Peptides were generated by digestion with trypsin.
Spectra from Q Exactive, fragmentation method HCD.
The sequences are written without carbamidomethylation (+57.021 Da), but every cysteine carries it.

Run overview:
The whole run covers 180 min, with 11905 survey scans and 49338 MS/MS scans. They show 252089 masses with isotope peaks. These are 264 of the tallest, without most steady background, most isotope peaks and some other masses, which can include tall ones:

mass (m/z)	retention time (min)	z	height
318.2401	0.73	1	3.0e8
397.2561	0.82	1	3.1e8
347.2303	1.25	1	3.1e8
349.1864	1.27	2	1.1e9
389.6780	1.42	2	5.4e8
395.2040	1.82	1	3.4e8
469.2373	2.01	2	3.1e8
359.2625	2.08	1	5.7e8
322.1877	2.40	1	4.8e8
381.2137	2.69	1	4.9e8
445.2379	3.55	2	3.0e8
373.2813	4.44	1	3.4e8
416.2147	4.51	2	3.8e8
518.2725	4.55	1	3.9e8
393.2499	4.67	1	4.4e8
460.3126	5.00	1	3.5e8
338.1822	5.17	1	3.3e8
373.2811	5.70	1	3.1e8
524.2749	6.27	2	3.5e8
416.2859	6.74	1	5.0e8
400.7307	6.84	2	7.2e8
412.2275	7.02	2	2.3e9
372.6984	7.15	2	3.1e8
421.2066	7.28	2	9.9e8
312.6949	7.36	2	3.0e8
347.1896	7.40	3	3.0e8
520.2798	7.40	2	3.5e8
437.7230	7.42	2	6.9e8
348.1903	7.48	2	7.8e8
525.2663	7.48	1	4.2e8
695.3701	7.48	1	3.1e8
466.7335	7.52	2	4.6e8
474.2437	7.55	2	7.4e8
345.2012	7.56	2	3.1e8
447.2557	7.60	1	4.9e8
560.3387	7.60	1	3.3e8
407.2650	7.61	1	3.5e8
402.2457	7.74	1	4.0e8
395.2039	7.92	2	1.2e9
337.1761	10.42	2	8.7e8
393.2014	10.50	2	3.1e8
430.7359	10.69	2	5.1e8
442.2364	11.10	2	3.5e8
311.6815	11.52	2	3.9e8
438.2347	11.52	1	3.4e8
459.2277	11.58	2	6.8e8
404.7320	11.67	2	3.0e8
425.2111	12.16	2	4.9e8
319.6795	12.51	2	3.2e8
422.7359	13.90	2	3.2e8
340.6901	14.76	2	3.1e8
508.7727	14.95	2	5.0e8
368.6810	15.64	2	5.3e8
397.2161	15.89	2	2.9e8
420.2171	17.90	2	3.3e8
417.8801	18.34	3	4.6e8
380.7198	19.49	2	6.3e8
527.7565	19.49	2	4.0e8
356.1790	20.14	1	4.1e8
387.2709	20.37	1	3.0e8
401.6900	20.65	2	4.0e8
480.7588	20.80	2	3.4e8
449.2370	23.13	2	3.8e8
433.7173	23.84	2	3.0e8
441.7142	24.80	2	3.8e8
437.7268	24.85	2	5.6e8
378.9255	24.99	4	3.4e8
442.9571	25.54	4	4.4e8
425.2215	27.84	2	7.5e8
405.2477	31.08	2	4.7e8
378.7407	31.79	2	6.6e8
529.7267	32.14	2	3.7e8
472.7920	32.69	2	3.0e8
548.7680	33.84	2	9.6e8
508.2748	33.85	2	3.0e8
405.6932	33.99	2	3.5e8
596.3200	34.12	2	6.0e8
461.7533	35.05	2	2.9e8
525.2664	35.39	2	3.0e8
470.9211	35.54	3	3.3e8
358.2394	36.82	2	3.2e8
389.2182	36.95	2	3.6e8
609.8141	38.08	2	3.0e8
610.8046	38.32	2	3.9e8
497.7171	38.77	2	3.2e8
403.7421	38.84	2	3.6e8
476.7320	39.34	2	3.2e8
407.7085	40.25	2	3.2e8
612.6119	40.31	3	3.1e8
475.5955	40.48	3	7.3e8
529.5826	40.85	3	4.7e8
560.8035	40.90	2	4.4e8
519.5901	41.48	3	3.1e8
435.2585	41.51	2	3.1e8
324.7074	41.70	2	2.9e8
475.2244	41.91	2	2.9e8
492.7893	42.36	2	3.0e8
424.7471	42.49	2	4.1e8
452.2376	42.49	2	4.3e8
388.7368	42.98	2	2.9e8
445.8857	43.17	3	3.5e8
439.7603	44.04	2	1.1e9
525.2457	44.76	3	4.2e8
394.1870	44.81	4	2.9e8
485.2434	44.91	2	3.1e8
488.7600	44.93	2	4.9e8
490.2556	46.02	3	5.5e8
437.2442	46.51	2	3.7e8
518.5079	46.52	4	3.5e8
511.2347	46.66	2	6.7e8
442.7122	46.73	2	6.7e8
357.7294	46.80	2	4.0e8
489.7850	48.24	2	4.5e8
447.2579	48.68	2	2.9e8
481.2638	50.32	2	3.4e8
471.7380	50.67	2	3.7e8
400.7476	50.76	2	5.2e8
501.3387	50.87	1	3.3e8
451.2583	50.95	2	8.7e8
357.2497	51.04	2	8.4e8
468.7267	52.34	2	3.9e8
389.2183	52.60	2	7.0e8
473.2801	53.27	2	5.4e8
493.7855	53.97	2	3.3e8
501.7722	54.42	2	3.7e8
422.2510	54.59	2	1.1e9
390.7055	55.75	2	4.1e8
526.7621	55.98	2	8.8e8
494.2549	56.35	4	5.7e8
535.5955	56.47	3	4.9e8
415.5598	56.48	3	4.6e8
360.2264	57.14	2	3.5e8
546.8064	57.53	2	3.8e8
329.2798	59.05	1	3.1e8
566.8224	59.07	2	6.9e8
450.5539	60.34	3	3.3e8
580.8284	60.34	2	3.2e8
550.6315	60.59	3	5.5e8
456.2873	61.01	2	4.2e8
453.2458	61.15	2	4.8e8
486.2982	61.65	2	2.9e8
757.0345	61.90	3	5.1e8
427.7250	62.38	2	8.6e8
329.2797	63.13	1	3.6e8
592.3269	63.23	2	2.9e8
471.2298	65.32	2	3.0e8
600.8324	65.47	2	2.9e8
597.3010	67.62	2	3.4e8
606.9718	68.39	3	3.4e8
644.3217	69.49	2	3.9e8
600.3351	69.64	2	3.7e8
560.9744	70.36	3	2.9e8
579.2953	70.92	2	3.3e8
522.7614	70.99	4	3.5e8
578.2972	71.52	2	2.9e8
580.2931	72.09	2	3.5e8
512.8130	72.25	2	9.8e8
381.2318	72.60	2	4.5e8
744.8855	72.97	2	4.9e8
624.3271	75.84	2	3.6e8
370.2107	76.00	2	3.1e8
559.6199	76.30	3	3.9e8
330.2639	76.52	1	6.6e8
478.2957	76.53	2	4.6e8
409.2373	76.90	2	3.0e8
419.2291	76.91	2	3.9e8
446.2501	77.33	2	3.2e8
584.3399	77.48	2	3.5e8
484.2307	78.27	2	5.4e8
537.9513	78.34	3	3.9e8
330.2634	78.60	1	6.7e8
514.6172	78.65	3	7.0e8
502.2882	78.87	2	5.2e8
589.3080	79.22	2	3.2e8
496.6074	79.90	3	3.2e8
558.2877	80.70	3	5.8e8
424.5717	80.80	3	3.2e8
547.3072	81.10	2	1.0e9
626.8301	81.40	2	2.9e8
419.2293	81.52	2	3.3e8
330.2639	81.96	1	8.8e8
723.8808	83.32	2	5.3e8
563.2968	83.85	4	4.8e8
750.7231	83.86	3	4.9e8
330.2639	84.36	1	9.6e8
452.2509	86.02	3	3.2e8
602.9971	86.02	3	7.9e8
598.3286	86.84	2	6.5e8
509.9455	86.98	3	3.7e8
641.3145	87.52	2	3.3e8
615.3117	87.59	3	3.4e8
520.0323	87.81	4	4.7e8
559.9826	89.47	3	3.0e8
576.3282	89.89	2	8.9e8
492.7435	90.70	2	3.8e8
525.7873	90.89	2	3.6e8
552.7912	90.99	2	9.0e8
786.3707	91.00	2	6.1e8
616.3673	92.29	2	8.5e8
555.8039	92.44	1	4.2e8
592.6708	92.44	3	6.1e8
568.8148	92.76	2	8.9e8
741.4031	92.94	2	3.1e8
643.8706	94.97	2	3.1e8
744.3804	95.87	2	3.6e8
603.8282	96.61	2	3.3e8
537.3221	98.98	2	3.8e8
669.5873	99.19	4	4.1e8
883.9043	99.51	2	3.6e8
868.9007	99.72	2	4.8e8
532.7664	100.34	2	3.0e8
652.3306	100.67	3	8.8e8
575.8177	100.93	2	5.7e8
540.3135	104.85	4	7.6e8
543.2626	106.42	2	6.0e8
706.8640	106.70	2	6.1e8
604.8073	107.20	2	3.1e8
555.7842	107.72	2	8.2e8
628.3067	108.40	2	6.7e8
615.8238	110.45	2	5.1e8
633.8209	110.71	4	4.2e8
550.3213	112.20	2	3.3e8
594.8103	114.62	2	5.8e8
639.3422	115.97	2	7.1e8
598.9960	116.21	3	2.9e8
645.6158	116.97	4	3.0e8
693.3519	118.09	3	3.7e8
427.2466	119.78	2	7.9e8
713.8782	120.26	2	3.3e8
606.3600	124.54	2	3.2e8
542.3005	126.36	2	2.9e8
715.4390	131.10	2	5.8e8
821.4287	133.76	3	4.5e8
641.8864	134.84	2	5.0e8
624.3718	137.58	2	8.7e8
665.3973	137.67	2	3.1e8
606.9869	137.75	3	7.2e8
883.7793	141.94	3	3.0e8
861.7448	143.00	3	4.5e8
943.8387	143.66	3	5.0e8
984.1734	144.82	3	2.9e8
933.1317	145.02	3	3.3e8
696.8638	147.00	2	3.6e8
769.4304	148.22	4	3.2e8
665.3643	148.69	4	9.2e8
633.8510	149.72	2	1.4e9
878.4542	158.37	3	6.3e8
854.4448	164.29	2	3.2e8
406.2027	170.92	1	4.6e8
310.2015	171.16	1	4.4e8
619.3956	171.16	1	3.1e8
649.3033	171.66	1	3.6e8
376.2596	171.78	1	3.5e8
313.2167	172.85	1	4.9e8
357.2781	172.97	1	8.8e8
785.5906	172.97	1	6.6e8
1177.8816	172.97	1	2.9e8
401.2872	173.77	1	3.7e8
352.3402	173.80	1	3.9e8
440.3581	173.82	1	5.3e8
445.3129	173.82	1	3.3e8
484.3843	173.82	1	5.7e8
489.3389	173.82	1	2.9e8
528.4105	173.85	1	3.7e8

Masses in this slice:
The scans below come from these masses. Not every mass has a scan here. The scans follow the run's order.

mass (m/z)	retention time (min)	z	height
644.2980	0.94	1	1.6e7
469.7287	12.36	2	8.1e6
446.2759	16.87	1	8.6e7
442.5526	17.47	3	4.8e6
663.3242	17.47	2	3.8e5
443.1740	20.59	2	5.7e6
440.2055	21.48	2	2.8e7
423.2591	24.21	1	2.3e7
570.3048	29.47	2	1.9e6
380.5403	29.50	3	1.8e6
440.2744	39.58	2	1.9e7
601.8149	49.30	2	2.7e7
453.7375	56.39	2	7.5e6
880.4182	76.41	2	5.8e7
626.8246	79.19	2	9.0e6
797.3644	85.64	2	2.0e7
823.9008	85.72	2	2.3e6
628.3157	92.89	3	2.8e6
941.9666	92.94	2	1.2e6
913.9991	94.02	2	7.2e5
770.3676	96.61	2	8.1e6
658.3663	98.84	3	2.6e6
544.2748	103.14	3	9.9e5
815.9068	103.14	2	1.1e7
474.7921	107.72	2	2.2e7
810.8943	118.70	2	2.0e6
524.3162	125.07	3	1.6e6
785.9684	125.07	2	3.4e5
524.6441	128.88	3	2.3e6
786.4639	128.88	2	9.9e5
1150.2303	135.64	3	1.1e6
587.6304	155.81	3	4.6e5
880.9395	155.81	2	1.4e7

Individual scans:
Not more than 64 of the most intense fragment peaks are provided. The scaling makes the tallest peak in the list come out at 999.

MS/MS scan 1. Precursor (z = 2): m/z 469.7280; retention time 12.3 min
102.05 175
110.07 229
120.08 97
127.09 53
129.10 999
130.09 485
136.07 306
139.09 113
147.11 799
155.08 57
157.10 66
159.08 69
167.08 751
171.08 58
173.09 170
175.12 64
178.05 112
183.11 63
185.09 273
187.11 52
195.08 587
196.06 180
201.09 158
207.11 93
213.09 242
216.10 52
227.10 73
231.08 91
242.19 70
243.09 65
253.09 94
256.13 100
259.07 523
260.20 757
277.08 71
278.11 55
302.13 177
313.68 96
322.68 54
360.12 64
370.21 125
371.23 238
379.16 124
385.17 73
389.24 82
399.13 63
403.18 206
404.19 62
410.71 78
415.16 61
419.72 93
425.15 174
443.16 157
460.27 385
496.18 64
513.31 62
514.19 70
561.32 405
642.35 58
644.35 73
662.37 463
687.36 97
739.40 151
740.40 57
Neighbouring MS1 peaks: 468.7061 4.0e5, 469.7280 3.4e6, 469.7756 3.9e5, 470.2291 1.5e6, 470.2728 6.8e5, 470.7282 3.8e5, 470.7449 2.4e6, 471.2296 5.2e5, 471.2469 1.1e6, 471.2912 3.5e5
Top candidate: EM[Oxidation]TTAEIK - 98%
Ion assignments: 147.11 is y1 +K, 260.20 is y2 +I, 389.24 is y3 +E, 460.27 is y4 +A, 561.32 is y5 +T, 662.37 is y6 +T, 277.08 is b2 +EM[Oxidation], 129.10 is y1-18, 130.09 is y1-17, 242.19 is y2-18, 371.23 is y3-18, 644.35 is y6-18, 322.68 is y6-18(2+), 213.09 is b2-64, 259.07 is b2-18, 360.12 is b3-18, 102.05 is a1, 302.13 is TAE internal, 403.18 is TTAE internal

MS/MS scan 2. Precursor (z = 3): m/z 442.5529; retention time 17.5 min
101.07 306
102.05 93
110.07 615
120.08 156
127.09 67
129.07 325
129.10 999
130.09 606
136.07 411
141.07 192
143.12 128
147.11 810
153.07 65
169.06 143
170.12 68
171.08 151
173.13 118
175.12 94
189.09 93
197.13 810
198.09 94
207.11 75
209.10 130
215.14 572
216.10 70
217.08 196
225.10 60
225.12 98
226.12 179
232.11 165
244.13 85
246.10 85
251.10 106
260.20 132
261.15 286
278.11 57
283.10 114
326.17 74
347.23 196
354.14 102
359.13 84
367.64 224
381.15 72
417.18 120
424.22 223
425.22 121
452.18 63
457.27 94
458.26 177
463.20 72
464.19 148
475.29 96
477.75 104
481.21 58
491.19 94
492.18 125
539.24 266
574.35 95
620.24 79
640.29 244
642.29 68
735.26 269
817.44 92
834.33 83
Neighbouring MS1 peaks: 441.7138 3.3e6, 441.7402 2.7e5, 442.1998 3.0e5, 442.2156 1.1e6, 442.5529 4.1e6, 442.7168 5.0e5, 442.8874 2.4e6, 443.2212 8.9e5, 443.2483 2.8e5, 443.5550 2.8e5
Top candidate: QGDAHQDVQSLK - 99%
Ion assignments: 147.11 is y1 +K, 260.20 is y2 +L, 347.23 is y3 +S, 475.29 is y4 +Q, 574.35 is y5 +V, 817.44 is y7 +QD, 477.75 is y8(2+) +H, 129.10 is y1-18, 130.09 is y1-17, 457.27 is y4-18, 458.26 is y4-17, 169.06 is b2-17, 283.10 is b3-18, 354.14 is b4-18, 491.19 is b5-18, 492.18 is b5-17, 246.10 is b5-18(2+), 620.24 is b6-17, 735.26 is b7-17, 367.64 is b7-18(2+), 834.33 is b8-17, 417.18 is b8-18(2+), 481.21 is b9-18(2+), 101.07 is a1, 381.15 is HQD internal, 110.07 is imm H

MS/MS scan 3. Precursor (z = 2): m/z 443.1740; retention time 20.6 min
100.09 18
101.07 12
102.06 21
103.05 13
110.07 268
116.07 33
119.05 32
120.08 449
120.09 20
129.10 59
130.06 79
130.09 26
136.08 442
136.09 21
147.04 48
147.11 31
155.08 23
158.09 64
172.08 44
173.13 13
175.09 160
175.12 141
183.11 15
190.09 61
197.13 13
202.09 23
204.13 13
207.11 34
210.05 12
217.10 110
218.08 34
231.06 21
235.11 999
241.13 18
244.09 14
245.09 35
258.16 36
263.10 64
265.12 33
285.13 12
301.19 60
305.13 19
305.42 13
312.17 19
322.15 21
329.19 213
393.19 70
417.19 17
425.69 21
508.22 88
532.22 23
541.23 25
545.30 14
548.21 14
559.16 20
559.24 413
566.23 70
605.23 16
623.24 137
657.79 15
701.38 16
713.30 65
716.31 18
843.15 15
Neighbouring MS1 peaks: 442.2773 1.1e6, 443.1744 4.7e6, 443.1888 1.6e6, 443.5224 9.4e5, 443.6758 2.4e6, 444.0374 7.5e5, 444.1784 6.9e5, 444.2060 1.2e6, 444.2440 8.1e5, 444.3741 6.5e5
Top candidate: DFDDAM[Oxidation]R - 90%
Ion assignments: 175.12 is y1 +R, 322.15 is y2 +M[Oxidation], 393.19 is y3 +A, 508.22 is y4 +D, 623.24 is y5 +D, 263.10 is b2 +DF, 158.09 is y1-17, 258.16 is y2-64, 329.19 is y3-64, 559.24 is y5-64, 605.23 is y5-18, 245.09 is b2-18, 235.11 is a2, 231.06 is DD internal, 120.08 is imm F

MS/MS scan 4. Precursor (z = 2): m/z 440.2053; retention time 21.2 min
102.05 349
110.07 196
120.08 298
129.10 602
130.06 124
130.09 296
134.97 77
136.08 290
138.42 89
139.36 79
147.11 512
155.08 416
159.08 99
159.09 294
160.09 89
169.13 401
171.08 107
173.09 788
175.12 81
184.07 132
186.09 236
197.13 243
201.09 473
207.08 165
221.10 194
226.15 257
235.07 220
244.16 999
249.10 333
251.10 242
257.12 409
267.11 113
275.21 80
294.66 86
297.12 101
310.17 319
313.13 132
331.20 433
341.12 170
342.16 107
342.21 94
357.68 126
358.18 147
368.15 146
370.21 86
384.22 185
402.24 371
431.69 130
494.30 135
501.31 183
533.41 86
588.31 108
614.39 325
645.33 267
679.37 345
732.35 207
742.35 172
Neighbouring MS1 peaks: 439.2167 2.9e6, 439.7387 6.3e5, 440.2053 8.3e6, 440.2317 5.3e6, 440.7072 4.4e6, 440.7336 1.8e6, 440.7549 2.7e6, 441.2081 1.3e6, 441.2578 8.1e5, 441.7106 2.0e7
Top candidate: M[Oxidation]SGWASPK - 99%
Ion assignments: 147.11 is y1 +K, 244.16 is y2 +P, 331.20 is y3 +S, 402.24 is y4 +A, 588.31 is y5 +W, 294.66 is y5(2+), 645.33 is y6 +G, 235.07 is b2 +M[Oxidation]S, 129.10 is y1-18, 130.09 is y1-17, 226.15 is y2-18, 384.22 is y4-18, 357.68 is y7-18(2+), 171.08 is b2-64, 207.08 is a2, 431.69 is parent-17(2+), 159.09 is imm W, 160.09 is imm W isotope

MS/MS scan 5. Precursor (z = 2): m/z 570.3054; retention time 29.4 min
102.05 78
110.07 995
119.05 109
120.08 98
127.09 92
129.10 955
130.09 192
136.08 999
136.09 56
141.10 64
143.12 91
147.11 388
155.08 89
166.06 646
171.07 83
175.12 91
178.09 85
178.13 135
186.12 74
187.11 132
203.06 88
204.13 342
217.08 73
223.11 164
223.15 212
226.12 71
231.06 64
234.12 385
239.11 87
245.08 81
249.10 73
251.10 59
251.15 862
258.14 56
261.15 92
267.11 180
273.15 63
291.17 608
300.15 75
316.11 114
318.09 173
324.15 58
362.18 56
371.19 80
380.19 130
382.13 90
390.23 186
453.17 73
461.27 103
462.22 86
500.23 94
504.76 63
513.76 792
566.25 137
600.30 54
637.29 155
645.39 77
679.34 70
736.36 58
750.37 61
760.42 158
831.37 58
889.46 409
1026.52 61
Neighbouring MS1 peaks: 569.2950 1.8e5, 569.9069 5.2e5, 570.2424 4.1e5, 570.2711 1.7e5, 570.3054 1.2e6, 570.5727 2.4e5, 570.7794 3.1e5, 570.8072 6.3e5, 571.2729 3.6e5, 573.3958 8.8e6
Top candidate: IHEDALAVSGK - 99%
Ion assignments: 147.11 is y1 +K, 204.13 is y2 +G, 291.17 is y3 +S, 390.23 is y4 +V, 461.27 is y5 +A, 645.39 is y7 +AL, 760.42 is y8 +D, 889.46 is y9 +E, 1026.52 is y10 +H, 513.76 is y10(2+), 251.15 is b2 +IH, 380.19 is b3 +E, 566.25 is b5 +DA, 679.34 is b6 +L, 750.37 is b7 +A, 129.10 is y1-18, 130.09 is y1-17, 186.12 is y2-18, 187.11 is y2-17, 273.15 is y3-18, 504.76 is y10-18(2+), 362.18 is b3-18, 223.15 is a2, 217.08 is ED-28 internal, 239.11 is HE-28 internal, 245.08 is ED internal, 249.10 is HE-18 internal, 258.14 is AVS internal, 267.11 is HE internal, 300.15 is DAL internal, 316.11 is EDA internal, 371.19 is DALA internal, 382.13 is HED internal, 453.17 is HEDA internal, 102.05 is imm E, 110.07 is imm H

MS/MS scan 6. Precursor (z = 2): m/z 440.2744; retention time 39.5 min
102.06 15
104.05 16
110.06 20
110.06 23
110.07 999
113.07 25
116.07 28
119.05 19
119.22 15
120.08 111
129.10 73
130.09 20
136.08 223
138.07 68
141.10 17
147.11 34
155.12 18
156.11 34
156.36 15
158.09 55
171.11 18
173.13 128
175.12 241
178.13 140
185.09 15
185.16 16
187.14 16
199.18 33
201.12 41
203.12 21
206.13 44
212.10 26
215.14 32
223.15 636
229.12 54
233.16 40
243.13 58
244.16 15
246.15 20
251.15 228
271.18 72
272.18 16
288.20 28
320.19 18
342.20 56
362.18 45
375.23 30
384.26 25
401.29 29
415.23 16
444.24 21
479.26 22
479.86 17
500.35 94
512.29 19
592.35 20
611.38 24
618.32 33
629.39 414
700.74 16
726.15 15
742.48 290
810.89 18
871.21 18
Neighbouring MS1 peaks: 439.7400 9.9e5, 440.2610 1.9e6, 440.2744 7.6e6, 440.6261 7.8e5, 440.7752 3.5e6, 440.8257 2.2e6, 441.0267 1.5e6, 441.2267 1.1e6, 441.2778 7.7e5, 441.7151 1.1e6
Top candidate: HIEVIIR - 99%
Ion assignments: 175.12 is y1 +R, 288.20 is y2 +I, 401.29 is y3 +I, 500.35 is y4 +V, 629.39 is y5 +E, 742.48 is y6 +I, 251.15 is b2 +HI, 479.26 is b4 +EV, 592.35 is b5 +I, 158.09 is y1-17, 271.18 is y2-17, 384.26 is y3-17, 611.38 is y5-18, 362.18 is b3-18, 223.15 is a2, 201.12 is EV-28 internal, 215.14 is IE-28 internal, 229.12 is EV internal, 243.13 is IE internal, 342.20 is IEV internal, 102.06 is imm E, 110.07 is imm H

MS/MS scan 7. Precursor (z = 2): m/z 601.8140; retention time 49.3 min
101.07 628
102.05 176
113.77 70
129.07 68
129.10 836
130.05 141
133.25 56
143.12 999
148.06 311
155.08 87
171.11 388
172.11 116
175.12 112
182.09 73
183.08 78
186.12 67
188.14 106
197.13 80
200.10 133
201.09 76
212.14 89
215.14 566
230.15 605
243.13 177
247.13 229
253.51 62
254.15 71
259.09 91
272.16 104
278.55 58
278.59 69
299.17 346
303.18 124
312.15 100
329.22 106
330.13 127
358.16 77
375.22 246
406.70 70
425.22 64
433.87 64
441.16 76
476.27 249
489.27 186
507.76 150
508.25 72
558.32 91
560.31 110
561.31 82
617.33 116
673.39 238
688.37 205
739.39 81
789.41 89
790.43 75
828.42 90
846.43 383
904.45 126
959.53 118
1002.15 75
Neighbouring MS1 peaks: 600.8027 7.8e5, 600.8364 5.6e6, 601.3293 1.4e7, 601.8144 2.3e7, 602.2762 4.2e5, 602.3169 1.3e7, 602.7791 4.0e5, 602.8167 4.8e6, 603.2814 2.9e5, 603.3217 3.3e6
Top candidate: GLQAEEVTKVE - 99%
Ion assignments: 148.06 is y1 +E, 247.13 is y2 +V, 375.22 is y3 +K, 476.27 is y4 +T, 904.45 is y8, 171.11 is b2 +GL, 299.17 is b3 +Q, 828.42 is b8, 130.05 is y1-18, 507.76 is y9-18(2+), 508.25 is y9-17(2+), 143.12 is a2, 329.22 is VTK internal, 330.13 is AEE internal, 358.16 is EEV internal, 101.07 is imm Q, 102.05 is imm E
Another precursor seems to contribute: EILGTAQSVGAR/2 at m/z 601.33, with 175.12 is y1, 243.13 is b2, 303.18 is y3, 489.27 is y5, 617.33 is y6, 688.37 is y7, 789.41 is y8, 959.53 is y10

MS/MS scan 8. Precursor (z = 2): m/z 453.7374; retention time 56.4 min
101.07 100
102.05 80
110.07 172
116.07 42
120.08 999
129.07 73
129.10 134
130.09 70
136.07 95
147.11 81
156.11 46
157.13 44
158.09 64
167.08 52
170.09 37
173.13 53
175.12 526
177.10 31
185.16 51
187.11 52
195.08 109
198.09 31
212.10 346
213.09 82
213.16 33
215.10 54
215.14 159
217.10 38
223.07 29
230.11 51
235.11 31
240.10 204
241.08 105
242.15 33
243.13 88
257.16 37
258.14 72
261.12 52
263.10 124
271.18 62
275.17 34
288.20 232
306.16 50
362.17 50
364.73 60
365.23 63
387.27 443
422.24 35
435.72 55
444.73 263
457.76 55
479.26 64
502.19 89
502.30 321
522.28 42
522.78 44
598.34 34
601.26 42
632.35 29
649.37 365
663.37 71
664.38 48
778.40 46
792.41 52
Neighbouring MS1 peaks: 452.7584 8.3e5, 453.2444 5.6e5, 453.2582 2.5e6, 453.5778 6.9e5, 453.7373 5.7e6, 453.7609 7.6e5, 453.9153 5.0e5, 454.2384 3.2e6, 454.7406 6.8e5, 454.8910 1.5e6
Top candidate: QEFDVIR - 99%
Ion assignments: 175.12 is y1 +R, 288.20 is y2 +I, 387.27 is y3 +V, 502.30 is y4 +D, 649.37 is y5 +F, 778.40 is y6 +E, 158.09 is y1-17, 271.18 is y2-17, 240.10 is b2-18, 241.08 is b2-17, 502.19 is b4-18, 601.26 is b5-18, 101.07 is a1, 230.11 is a2, 444.73 is parent-18(2+), 185.16 is VI-28 internal, 187.11 is DV-28 internal, 213.16 is VI internal, 215.10 is DV internal, 235.11 is FD-28 internal, 263.10 is FD internal, 362.17 is FDV internal, 102.05 is imm E, 120.08 is imm F

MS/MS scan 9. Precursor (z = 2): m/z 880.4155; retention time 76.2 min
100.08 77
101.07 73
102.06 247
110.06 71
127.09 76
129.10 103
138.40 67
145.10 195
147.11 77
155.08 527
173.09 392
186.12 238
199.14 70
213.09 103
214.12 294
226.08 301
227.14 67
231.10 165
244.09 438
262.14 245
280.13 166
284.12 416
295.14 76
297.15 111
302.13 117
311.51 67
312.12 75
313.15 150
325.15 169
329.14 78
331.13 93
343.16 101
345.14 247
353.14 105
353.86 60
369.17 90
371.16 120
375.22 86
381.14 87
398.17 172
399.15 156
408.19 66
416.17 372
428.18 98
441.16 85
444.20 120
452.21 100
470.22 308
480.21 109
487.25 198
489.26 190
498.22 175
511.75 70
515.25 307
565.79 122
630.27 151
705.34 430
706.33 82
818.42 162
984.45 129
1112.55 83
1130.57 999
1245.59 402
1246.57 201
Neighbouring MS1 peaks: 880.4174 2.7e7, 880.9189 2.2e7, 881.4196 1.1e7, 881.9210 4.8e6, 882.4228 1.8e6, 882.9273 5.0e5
Top candidate: ATENVDPSQLSENLDK - 99%
Ion assignments: 147.11 is y1 +K, 262.14 is y2 +D, 375.22 is y3 +L, 489.26 is y4 +N, 705.34 is y6 +SE, 818.42 is y7 +L, 1130.57 is y10 +PSQ, 565.79 is y10(2+), 1245.59 is y11 +D, 173.09 is b2 +AT, 302.13 is b3 +E, 416.17 is b4 +N, 515.25 is b5 +V, 630.27 is b6 +D, 129.10 is y1-18, 1112.55 is y10-18, 155.08 is b2-18, 284.12 is b3-18, 398.17 is b4-18, 399.15 is b4-17, 498.22 is b5-17, 145.10 is a2, 487.25 is a5, 186.12 is NV-28 internal, 213.09 is DP internal, 214.12 is NV internal, 226.08 is EN-18 internal, 231.10 is TE internal, 244.09 is EN internal, 295.14 is PSQ-18 internal, 313.15 is PSQ internal, 325.15 is ENV-18 internal, 329.14 is NVD internal, 331.13 is SEN internal, 343.16 is ENV internal, 345.14 is TEN internal, 428.18 is DPSQ internal, 444.20 is TENV internal, 101.07 is imm Q, 102.06 is imm E

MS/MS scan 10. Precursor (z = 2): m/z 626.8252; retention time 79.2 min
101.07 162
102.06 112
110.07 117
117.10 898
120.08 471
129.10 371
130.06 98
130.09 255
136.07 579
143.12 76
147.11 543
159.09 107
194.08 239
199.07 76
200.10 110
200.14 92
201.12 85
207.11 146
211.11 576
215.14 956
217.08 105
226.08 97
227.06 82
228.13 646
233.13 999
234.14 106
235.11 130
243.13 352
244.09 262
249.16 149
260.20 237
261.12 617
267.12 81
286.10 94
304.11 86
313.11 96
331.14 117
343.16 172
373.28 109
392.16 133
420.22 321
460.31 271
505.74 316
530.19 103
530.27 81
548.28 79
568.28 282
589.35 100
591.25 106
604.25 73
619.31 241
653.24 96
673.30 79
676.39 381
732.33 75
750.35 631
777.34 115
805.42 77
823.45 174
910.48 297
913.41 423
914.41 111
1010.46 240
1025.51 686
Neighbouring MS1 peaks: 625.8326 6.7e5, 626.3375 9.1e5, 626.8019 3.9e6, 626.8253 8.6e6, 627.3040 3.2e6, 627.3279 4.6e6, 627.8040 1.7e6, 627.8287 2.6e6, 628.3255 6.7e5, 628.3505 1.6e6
Top candidate: VQDSFSESLLK - 99%
Ion assignments: 147.11 is y1 +K, 260.20 is y2 +L, 373.28 is y3 +L, 460.31 is y4 +S, 589.35 is y5 +E, 676.39 is y6 +S, 823.45 is y7 +F, 910.48 is y8 +S, 1025.51 is y9 +D, 228.13 is b2 +VQ, 343.16 is b3 +D, 129.10 is y1-18, 130.09 is y1-17, 568.28 is y10-18(2+), 211.11 is b2-17, 200.14 is a2, 286.10 is SES-18 internal, 304.11 is SES internal, 101.07 is imm Q, 102.06 is imm E, 120.08 is imm F
Another precursor seems to contribute: LEPYMAQWSK/2 at m/z 626.80, with 234.14 is y2, 243.13 is b2, 420.22 is y3, 548.28 is y4, 619.31 is y5, 750.35 is y6, 913.41 is y7

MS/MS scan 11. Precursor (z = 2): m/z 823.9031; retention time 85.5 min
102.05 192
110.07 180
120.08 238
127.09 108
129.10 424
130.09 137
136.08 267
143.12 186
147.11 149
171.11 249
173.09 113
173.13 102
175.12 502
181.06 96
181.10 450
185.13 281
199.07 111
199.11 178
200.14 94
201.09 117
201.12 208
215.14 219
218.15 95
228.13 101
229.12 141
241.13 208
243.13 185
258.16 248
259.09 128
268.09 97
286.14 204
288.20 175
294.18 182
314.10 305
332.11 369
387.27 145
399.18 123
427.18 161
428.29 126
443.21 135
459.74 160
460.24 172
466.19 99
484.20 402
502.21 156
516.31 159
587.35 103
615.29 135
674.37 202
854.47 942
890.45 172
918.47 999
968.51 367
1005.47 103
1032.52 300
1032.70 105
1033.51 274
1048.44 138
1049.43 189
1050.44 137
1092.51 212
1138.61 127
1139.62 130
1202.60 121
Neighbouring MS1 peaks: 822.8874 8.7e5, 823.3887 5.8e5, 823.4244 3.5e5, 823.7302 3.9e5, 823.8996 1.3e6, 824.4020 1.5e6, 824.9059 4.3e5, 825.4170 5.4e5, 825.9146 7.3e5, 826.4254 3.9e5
Top candidate: ESDLGLNPM[Oxidation]SAEVIR - 99%
Ion assignments: 175.12 is y1 +R, 288.20 is y2 +I, 387.27 is y3 +V, 516.31 is y4 +E, 587.35 is y5 +A, 674.37 is y6 +S, 918.47 is y8 +PM[Oxidation], 459.74 is y8(2+), 1032.52 is y9 +N, 1202.60 is y11 +GL, 332.11 is b3 +ESD, 502.21 is b5 +LG, 615.29 is b6 +L, 854.47 is y8-64, 968.51 is y9-64, 199.07 is b2-18, 314.10 is b3-18, 427.18 is b4-18, 484.20 is b5-18, 102.05 is a1, 286.14 is DLG internal, 460.24 is y8(2+) isotope

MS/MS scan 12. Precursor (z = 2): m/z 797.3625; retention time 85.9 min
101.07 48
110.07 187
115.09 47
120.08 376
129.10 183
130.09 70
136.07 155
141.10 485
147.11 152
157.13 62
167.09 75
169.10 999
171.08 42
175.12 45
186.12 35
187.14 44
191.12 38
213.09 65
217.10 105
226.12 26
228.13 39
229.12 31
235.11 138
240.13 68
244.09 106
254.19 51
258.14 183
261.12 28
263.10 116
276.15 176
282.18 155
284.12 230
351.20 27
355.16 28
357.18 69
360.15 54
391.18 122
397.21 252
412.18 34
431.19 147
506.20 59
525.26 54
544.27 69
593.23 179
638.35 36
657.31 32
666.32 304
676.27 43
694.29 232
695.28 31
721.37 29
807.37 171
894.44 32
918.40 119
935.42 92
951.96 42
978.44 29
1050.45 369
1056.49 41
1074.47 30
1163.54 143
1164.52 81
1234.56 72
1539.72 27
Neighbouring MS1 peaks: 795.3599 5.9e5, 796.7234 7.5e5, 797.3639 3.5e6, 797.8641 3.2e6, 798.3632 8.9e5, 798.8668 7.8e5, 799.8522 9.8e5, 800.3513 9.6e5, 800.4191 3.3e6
Top candidate: FDPAIDQLTSDDEK - 99%
Ion assignments: 147.11 is y1 +K, 276.15 is y2 +E, 391.18 is y3 +D, 506.20 is y4 +D, 593.23 is y5 +S, 694.29 is y6 +T, 807.37 is y7 +L, 935.42 is y8 +Q, 1050.45 is y9 +D, 1163.54 is y10 +I, 1234.56 is y11 +A, 666.32 is y12(2+) +P, 263.10 is b2 +FD, 360.15 is b3 +P, 431.19 is b4 +A, 544.27 is b5 +I, 129.10 is y1-18, 130.09 is y1-17, 258.14 is y2-18, 676.27 is y6-18, 918.40 is y8-17, 657.31 is y12-18(2+), 235.11 is a2, 141.10 is PA-28 internal, 169.10 is PA internal, 213.09 is DP internal, 229.12 is ID internal, 244.09 is DQ internal, 282.18 is PAI internal, 284.12 is DPA internal, 357.18 is IDQ internal, 397.21 is DPAI internal, 525.26 is PAIDQ internal, 638.35 is PAIDQL internal, 101.07 is imm Q, 120.08 is imm F

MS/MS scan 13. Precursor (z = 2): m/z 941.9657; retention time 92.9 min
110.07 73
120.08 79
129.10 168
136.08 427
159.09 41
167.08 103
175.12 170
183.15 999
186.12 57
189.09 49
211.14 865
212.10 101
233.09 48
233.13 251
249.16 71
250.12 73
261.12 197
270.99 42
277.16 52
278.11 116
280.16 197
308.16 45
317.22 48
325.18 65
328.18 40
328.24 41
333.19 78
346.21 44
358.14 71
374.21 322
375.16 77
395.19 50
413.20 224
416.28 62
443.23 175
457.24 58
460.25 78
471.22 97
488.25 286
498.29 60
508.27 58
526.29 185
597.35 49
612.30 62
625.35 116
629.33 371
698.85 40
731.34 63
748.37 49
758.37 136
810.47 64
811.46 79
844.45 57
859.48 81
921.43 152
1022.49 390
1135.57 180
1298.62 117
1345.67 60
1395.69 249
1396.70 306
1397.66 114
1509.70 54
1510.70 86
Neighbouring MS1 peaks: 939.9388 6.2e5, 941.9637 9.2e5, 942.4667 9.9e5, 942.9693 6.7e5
Top candidate: PLYNPYITYEPQTQR - 99%
Ion assignments: 175.12 is y1 +R, 629.33 is y5, 758.37 is y6 +E, 921.43 is y7 +Y, 1022.49 is y8 +T, 1135.57 is y9 +I, 1395.69 is y11 +PY, 211.14 is b2 +PL, 374.21 is b3 +Y, 488.25 is b4 +N, 748.37 is b6 +PY, 612.30 is y5-17, 471.22 is b4-17, 731.34 is b6-17, 183.15 is a2, 346.21 is a3, 460.25 is a4, 212.10 is NP internal, 233.13 is PY-28 internal, 249.16 is LY-28 internal, 250.12 is YN-28 internal, 261.12 is PY internal, 277.16 is LY internal, 278.11 is YN internal, 375.16 is YNP internal, 136.08 is imm Y, 1396.70 is y11 isotope

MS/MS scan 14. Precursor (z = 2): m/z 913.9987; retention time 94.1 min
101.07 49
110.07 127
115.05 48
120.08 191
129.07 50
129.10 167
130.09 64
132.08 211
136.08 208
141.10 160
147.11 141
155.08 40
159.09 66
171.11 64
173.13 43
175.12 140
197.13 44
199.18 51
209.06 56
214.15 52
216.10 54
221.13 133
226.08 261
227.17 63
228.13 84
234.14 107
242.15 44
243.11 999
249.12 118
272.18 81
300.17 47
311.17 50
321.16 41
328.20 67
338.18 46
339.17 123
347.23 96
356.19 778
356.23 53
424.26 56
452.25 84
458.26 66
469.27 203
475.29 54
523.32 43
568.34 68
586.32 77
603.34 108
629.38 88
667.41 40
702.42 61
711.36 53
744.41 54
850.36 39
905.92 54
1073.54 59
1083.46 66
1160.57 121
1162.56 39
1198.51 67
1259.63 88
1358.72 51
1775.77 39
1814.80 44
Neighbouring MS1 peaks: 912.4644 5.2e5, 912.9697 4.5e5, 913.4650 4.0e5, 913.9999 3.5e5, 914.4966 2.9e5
Top candidate: NQLLVVSDQQVQQLSK - 99%
Ion assignments: 147.11 is y1 +K, 234.14 is y2 +S, 347.23 is y3 +L, 475.29 is y4 +Q, 603.34 is y5 +Q, 702.42 is y6 +V, 1358.72 is y12, 243.11 is b2 +NQ, 356.19 is b3 +L, 469.27 is b4 +L, 568.34 is b5 +V, 667.41 is b6 +V, 129.10 is y1-18, 130.09 is y1-17, 458.26 is y4-17, 586.32 is y5-17, 226.08 is b2-17, 338.18 is b3-18, 339.17 is b3-17, 452.25 is b4-17, 328.20 is a3, 199.18 is LL-28 internal, 214.15 is QL-28 internal, 227.17 is LL internal, 228.13 is QV internal, 242.15 is QL internal, 101.07 is imm Q

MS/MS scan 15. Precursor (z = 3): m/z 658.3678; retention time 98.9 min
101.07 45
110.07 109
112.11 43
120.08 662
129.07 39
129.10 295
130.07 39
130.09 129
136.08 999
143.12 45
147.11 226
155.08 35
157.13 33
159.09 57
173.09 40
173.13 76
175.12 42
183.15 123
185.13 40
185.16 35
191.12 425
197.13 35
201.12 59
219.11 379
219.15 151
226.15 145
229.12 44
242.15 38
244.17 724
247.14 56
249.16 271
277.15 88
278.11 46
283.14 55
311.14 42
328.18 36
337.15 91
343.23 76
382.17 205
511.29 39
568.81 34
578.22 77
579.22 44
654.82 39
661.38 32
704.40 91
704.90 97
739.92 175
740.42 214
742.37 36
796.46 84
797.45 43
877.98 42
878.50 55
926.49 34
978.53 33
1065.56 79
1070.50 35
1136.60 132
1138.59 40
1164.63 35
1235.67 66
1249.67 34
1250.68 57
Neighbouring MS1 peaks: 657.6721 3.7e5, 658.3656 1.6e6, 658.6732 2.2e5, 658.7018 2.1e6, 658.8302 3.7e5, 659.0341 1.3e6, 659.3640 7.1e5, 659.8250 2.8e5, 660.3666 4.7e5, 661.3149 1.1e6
Top candidate: AFYIASSGRPGPVVIDVPK - 90%
Ion assignments: 147.11 is y1 +K, 244.17 is y2 +P, 343.23 is y3 +V, 704.40 is y14(2+), 739.92 is y15(2+) +A, 796.46 is y16(2+) +I, 219.11 is b2 +AF, 382.17 is b3 +Y, 129.10 is y1-18, 130.09 is y1-17, 226.15 is y2-18, 191.12 is a2, 155.08 is PG internal, 157.13 is IA-28 internal, 185.13 is IA internal, 197.13 is PV internal, 201.12 is ID-28 internal, 229.12 is ID internal, 249.16 is YI-28 internal, 277.15 is YI internal, 283.14 is FY-28 internal, 311.14 is FY internal, 328.18 is VID internal, 120.08 is imm F, 136.08 is imm Y, 704.90 is y14(2+) isotope, 740.42 is y15(2+) isotope

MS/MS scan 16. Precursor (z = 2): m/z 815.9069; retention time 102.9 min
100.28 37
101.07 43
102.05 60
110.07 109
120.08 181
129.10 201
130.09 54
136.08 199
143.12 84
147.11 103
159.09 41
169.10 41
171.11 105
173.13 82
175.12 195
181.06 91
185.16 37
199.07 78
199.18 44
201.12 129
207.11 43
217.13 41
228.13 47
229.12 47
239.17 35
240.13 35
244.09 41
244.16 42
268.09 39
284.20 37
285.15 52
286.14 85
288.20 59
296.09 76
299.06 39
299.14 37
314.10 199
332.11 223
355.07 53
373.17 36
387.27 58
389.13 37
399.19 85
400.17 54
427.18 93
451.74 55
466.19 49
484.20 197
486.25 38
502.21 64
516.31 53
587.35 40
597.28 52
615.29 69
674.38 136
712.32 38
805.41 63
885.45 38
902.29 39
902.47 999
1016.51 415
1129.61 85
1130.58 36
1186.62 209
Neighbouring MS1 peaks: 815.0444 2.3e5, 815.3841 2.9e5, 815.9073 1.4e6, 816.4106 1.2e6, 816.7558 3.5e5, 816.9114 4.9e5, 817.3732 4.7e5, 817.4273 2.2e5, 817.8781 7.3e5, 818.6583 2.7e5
Relative to scan 11, this peptide measures about 15.99 Da lighter. The peaks in common include scan 11's b3, b5, y1, y2, y3, y4, y5 and y6. Moved by the same mass, divided by the ion's charge: that scan's y8 to 902.47, y8(2+) to 451.74, y9 to 1016.51, y11 to 1186.62.
Top candidate: ESDLGLNPMSAEVIR - 99%
Ion assignments: 175.12 is y1 +R, 288.20 is y2 +I, 387.27 is y3 +V, 516.31 is y4 +E, 587.35 is y5 +A, 674.38 is y6 +S, 805.41 is y7 +M, 902.47 is y8 +P, 451.74 is y8(2+), 1016.51 is y9 +N, 1129.61 is y10 +L, 1186.62 is y11 +G, 332.11 is b3 +ESD, 502.21 is b5 +LG, 885.45 is y8-17, 199.07 is b2-18, 314.10 is b3-18, 427.18 is b4-18, 484.20 is b5-18, 597.28 is b6-18, 102.05 is a1, 143.12 is LG-28 internal, 171.11 is LG internal, 201.12 is DL-28 internal, 228.13 is LN internal, 229.12 is DL internal, 284.20 is LGL internal, 285.15 is GLN internal, 286.14 is DLG internal, 373.17 is SDLG internal

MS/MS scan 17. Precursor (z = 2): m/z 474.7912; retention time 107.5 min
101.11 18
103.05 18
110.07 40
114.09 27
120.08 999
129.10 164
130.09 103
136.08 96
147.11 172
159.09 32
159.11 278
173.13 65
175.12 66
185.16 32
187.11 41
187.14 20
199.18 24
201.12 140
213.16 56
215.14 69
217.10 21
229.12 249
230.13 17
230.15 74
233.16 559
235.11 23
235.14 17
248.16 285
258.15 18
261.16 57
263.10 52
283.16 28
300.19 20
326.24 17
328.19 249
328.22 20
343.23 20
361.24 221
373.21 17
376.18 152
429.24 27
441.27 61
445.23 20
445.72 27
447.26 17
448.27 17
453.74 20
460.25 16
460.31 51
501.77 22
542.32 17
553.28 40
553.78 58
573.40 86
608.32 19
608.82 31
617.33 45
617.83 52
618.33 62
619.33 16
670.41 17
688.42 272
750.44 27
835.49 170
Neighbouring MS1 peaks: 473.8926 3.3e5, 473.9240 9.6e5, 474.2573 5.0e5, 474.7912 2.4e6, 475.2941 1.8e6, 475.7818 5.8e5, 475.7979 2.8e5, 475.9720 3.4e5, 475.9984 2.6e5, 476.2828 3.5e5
Top candidate: LFDVLLTK - 98%
Ion assignments: 147.11 is y1 +K, 248.16 is y2 +T, 361.24 is y3 +L, 573.40 is y5 +VL, 688.42 is y6 +D, 835.49 is y7 +F, 261.16 is b2 +LF, 376.18 is b3 +D, 129.10 is y1-18, 130.09 is y1-17, 230.15 is y2-18, 343.23 is y3-18, 670.41 is y6-18, 233.16 is a2, 185.16 is VL-28 internal, 187.14 is LT-28 internal, 213.16 is VL internal, 215.14 is LT internal, 235.11 is FD-28 internal, 263.10 is FD internal, 326.24 is VLL internal, 328.19 is DVL internal, 328.22 is LLT internal, 441.27 is DVLL internal, 101.11 is imm K, 120.08 is imm F

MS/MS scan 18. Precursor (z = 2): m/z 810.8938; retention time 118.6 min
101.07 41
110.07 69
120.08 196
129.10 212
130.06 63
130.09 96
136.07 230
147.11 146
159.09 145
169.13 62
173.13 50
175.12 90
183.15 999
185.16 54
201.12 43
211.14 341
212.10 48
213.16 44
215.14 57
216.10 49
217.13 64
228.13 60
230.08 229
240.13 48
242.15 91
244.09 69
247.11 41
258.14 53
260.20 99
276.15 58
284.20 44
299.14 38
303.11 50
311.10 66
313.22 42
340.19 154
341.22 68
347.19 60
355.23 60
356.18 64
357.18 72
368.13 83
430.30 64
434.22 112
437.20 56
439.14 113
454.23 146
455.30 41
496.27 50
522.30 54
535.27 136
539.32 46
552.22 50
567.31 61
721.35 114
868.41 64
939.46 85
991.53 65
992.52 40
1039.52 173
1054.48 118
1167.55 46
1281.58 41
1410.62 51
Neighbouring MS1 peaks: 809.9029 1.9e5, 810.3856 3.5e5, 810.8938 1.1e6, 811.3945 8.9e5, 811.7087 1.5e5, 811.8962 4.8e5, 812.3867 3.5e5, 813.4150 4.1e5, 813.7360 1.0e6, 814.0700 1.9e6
Top candidate: PIENIDAFWTSAEK - 99%
Ion assignments: 147.11 is y1 +K, 276.15 is y2 +E, 347.19 is y3 +A, 434.22 is y4 +S, 535.27 is y5 +T, 721.35 is y6 +W, 868.41 is y7 +F, 939.46 is y8 +A, 1054.48 is y9 +D, 1167.55 is y10 +I, 211.14 is b2 +PI, 340.19 is b3 +E, 454.23 is b4 +N, 567.31 is b5 +I, 129.10 is y1-18, 130.09 is y1-17, 258.14 is y2-18, 437.20 is b4-17, 183.15 is a2, 539.32 is a5, 216.10 is EN-28 internal, 228.13 is NI internal, 244.09 is EN internal, 120.08 is imm F, 159.09 is imm W

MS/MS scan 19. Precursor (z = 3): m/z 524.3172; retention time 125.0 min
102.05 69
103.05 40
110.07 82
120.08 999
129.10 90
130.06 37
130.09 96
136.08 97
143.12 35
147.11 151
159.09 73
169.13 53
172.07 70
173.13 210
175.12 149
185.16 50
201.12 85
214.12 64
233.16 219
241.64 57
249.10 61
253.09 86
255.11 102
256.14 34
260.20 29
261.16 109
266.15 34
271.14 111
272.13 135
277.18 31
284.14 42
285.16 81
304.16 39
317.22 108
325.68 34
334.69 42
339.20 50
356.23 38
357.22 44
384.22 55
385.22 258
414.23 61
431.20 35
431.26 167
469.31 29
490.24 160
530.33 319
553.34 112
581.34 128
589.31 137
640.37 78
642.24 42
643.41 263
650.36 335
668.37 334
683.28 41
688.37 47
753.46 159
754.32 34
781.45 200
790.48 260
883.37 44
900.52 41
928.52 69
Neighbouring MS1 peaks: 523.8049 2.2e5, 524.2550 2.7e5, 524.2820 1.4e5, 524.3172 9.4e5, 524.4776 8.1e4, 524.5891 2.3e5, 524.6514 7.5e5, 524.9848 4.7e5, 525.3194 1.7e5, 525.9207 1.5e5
Top candidate: DRIPVSIFLVNGIK - 99%
Ion assignments: 147.11 is y1 +K, 260.20 is y2 +I, 317.22 is y3 +G, 431.26 is y4 +N, 530.33 is y5 +V, 643.41 is y6 +L, 790.48 is y7 +F, 272.13 is b2 +DR, 385.22 is b3 +I, 241.64 is b4(2+) +P, 581.34 is b5 +V, 668.37 is b6 +S, 334.69 is b6(2+), 781.45 is b7 +I, 928.52 is b8 +F, 129.10 is y1-18, 130.09 is y1-17, 414.23 is y4-17, 255.11 is b2-17, 650.36 is b6-18, 325.68 is b6-18(2+), 357.22 is a3, 553.34 is a5, 640.37 is a6, 753.46 is a7, 900.52 is a8, 172.07 is NG internal, 173.13 is SI-28 internal, 201.12 is SI internal, 214.12 is VN internal, 233.16 is IF-28 internal, 261.16 is IF internal, 271.14 is VNG internal, 285.16 is NGI internal, 384.22 is LVNG internal, 120.08 is imm F

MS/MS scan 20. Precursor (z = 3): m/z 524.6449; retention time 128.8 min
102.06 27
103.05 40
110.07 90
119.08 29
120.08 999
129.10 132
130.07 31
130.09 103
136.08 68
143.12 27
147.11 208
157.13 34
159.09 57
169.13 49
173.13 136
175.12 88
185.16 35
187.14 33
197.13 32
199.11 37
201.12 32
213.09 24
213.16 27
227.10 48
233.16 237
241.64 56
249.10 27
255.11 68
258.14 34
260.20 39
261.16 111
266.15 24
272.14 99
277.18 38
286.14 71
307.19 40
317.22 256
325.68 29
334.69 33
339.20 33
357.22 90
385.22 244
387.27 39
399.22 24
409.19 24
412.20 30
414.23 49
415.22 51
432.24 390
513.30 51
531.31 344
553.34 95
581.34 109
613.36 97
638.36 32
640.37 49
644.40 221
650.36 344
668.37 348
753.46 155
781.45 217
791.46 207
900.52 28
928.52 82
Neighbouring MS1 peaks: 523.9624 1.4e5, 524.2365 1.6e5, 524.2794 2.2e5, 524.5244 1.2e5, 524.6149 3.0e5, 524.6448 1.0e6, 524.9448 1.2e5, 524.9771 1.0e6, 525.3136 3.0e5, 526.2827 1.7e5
Against scan 19, this peptide measures about 0.98 Da heavier. Shared peaks include that scan's b5, b6, b6(2+), b7, b8, y1, y2 and y3. Shifted by that mass: scan 19's y4 to 432.24, y5 to 531.31, y6 to 644.40, y7 to 791.46.
Top candidate: DRIPVSIFLVN[Deamidated]GIK - 99%
Ion assignments: 147.11 is y1 +K, 260.20 is y2 +I, 317.22 is y3 +G, 432.24 is y4 +N[Deamidated], 531.31 is y5 +V, 644.40 is y6 +L, 791.46 is y7 +F, 272.14 is b2 +DR, 385.22 is b3 +I, 241.64 is b4(2+) +P, 581.34 is b5 +V, 668.37 is b6 +S, 334.69 is b6(2+), 781.45 is b7 +I, 928.52 is b8 +F, 129.10 is y1-18, 130.09 is y1-17, 414.23 is y4-18, 415.22 is y4-17, 255.11 is b2-17, 650.36 is b6-18, 325.68 is b6-18(2+), 553.34 is a5, 640.37 is a6, 753.46 is a7, 169.13 is PV-28 internal, 173.13 is SI-28 internal, 185.16 is LV-28 internal, 197.13 is PV internal, 201.12 is SI internal, 213.16 is LV internal, 233.16 is IF-28 internal, 261.16 is IF internal, 286.14 is N[Deamidated]GI internal, 120.08 is imm F

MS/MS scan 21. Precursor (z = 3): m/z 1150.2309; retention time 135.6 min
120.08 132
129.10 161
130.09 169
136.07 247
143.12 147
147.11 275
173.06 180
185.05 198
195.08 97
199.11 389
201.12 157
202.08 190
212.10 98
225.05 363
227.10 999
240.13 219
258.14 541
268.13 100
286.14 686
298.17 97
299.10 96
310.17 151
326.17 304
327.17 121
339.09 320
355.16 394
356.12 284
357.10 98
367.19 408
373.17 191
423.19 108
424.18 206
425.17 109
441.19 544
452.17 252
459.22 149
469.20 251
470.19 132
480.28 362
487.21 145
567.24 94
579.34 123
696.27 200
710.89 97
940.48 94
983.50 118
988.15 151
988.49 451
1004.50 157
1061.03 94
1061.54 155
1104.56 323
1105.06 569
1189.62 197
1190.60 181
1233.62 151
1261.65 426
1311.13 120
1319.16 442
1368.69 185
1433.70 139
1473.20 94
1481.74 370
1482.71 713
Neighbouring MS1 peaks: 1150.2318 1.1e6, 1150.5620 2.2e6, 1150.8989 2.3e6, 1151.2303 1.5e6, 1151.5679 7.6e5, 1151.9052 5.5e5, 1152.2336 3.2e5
Top candidate: DGISNPEVDGSGISLENNTERPIAAGEFVLGYK - 99%
Ion assignments: 147.11 is y1 +K, 310.17 is y2 +Y, 367.19 is y3 +G, 480.28 is y4 +L, 579.34 is y5 +V, 983.50 is y9, 710.89 is y13(2+), 1004.50 is y18(2+), 1061.03 is y19(2+) +L, 1104.56 is y20(2+) +S, 1189.62 is y22(2+) +GI, 1261.65 is y24(2+) +GS, 1319.16 is y25(2+) +D, 1368.69 is y26(2+) +V, 1481.74 is y28(2+) +PE, 173.06 is b2 +DG, 286.14 is b3 +I, 373.17 is b4 +S, 487.21 is b5 +N, 129.10 is y1-18, 130.09 is y1-17, 1473.20 is y28-17(2+), 268.13 is b3-18, 355.16 is b4-18, 469.20 is b5-18, 470.19 is b5-17, 567.24 is b6-17, 696.27 is b7-17, 258.14 is a3, 459.22 is a5, 199.11 is PE-28 internal, 201.12 is IS internal, 202.08 is SN internal, 212.10 is NP internal, 227.10 is PE internal, 326.17 is PEV internal, 441.19 is PEVD internal, 120.08 is imm F, 136.07 is imm Y, 1061.54 is y19(2+) isotope, 1105.06 is y20(2+) isotope

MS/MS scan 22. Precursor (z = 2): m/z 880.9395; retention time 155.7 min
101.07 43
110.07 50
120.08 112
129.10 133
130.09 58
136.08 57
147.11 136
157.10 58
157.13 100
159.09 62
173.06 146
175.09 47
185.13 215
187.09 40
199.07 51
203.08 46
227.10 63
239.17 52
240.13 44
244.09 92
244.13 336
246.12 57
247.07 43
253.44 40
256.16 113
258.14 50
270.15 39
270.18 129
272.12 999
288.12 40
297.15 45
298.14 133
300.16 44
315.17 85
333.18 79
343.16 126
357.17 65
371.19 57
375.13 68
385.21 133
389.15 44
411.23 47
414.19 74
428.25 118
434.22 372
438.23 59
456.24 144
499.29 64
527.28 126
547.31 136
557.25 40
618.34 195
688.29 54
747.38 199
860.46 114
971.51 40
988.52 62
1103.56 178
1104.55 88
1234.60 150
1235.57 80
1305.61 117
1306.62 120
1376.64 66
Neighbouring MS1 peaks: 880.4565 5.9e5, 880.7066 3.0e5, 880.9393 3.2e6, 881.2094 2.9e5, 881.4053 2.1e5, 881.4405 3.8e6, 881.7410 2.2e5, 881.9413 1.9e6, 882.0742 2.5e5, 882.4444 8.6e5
Top candidate: DGVLAAMDQIEAITGEK - 99%
Ion assignments: 147.11 is y1 +K, 333.18 is y3 +GE, 434.22 is y4 +T, 547.31 is y5 +I, 618.34 is y6 +A, 747.38 is y7 +E, 860.46 is y8 +I, 988.52 is y9 +Q, 1103.56 is y10 +D, 1234.60 is y11 +M, 1305.61 is y12 +A, 173.06 is b2 +DG, 272.12 is b3 +V, 385.21 is b4 +L, 456.24 is b5 +A, 527.28 is b6 +A, 129.10 is y1-18, 130.09 is y1-17, 258.14 is y2-18, 315.17 is y3-18, 971.51 is y9-17, 438.23 is b5-18, 244.13 is a3, 428.25 is a5, 499.29 is a6, 157.10 is GV internal, 157.13 is LA-28 internal, 175.09 is AM-28 internal, 185.13 is LA internal, 203.08 is AM internal, 244.09 is DQ internal, 247.07 is MD internal, 256.16 is LAA internal, 270.18 is GVL internal, 288.12 is TGE internal, 357.17 is DQI internal, 371.19 is QIE internal, 375.13 is MDQ internal, 389.15 is AAMD internal, 101.07 is imm Q, 1306.62 is y12 isotope

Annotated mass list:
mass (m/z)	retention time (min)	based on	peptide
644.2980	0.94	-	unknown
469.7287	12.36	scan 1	EM[Oxidation]TTAEIK
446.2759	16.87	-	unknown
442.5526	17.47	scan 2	QGDAHQDVQSLK
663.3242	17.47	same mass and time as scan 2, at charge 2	QGDAHQDVQSLK
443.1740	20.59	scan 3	DFDDAM[Oxidation]R
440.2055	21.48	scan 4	M[Oxidation]SGWASPK
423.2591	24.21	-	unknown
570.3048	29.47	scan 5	IHEDALAVSGK
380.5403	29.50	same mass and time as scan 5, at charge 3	IHEDALAVSGK
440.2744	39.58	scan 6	HIEVIIR
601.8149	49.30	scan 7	GLQAEEVTKVE
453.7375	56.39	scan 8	QEFDVIR
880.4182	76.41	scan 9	ATENVDPSQLSENLDK
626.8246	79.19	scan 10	VQDSFSESLLK
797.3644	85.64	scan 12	FDPAIDQLTSDDEK
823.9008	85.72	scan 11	ESDLGLNPM[Oxidation]SAEVIR
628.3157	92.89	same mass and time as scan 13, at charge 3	PLYNPYITYEPQTQR
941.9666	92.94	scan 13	PLYNPYITYEPQTQR
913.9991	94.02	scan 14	NQLLVVSDQQVQQLSK
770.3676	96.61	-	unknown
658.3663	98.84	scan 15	AFYIASSGRPGPVVIDVPK
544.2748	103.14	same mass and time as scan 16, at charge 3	ESDLGLNPMSAEVIR
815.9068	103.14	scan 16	ESDLGLNPMSAEVIR
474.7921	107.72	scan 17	LFDVLLTK
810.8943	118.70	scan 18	PIENIDAFWTSAEK
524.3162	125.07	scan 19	DRIPVSIFLVNGIK
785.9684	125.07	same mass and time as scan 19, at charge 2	DRIPVSIFLVNGIK
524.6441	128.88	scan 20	DRIPVSIFLVN[Deamidated]GIK
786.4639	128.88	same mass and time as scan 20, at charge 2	DRIPVSIFLVN[Deamidated]GIK
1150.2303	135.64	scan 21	DGISNPEVDGSGISLENNTERPIAAGEFVLGYK
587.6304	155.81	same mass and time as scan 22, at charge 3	DGVLAAMDQIEAITGEK
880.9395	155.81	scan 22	DGVLAAMDQIEAITGEK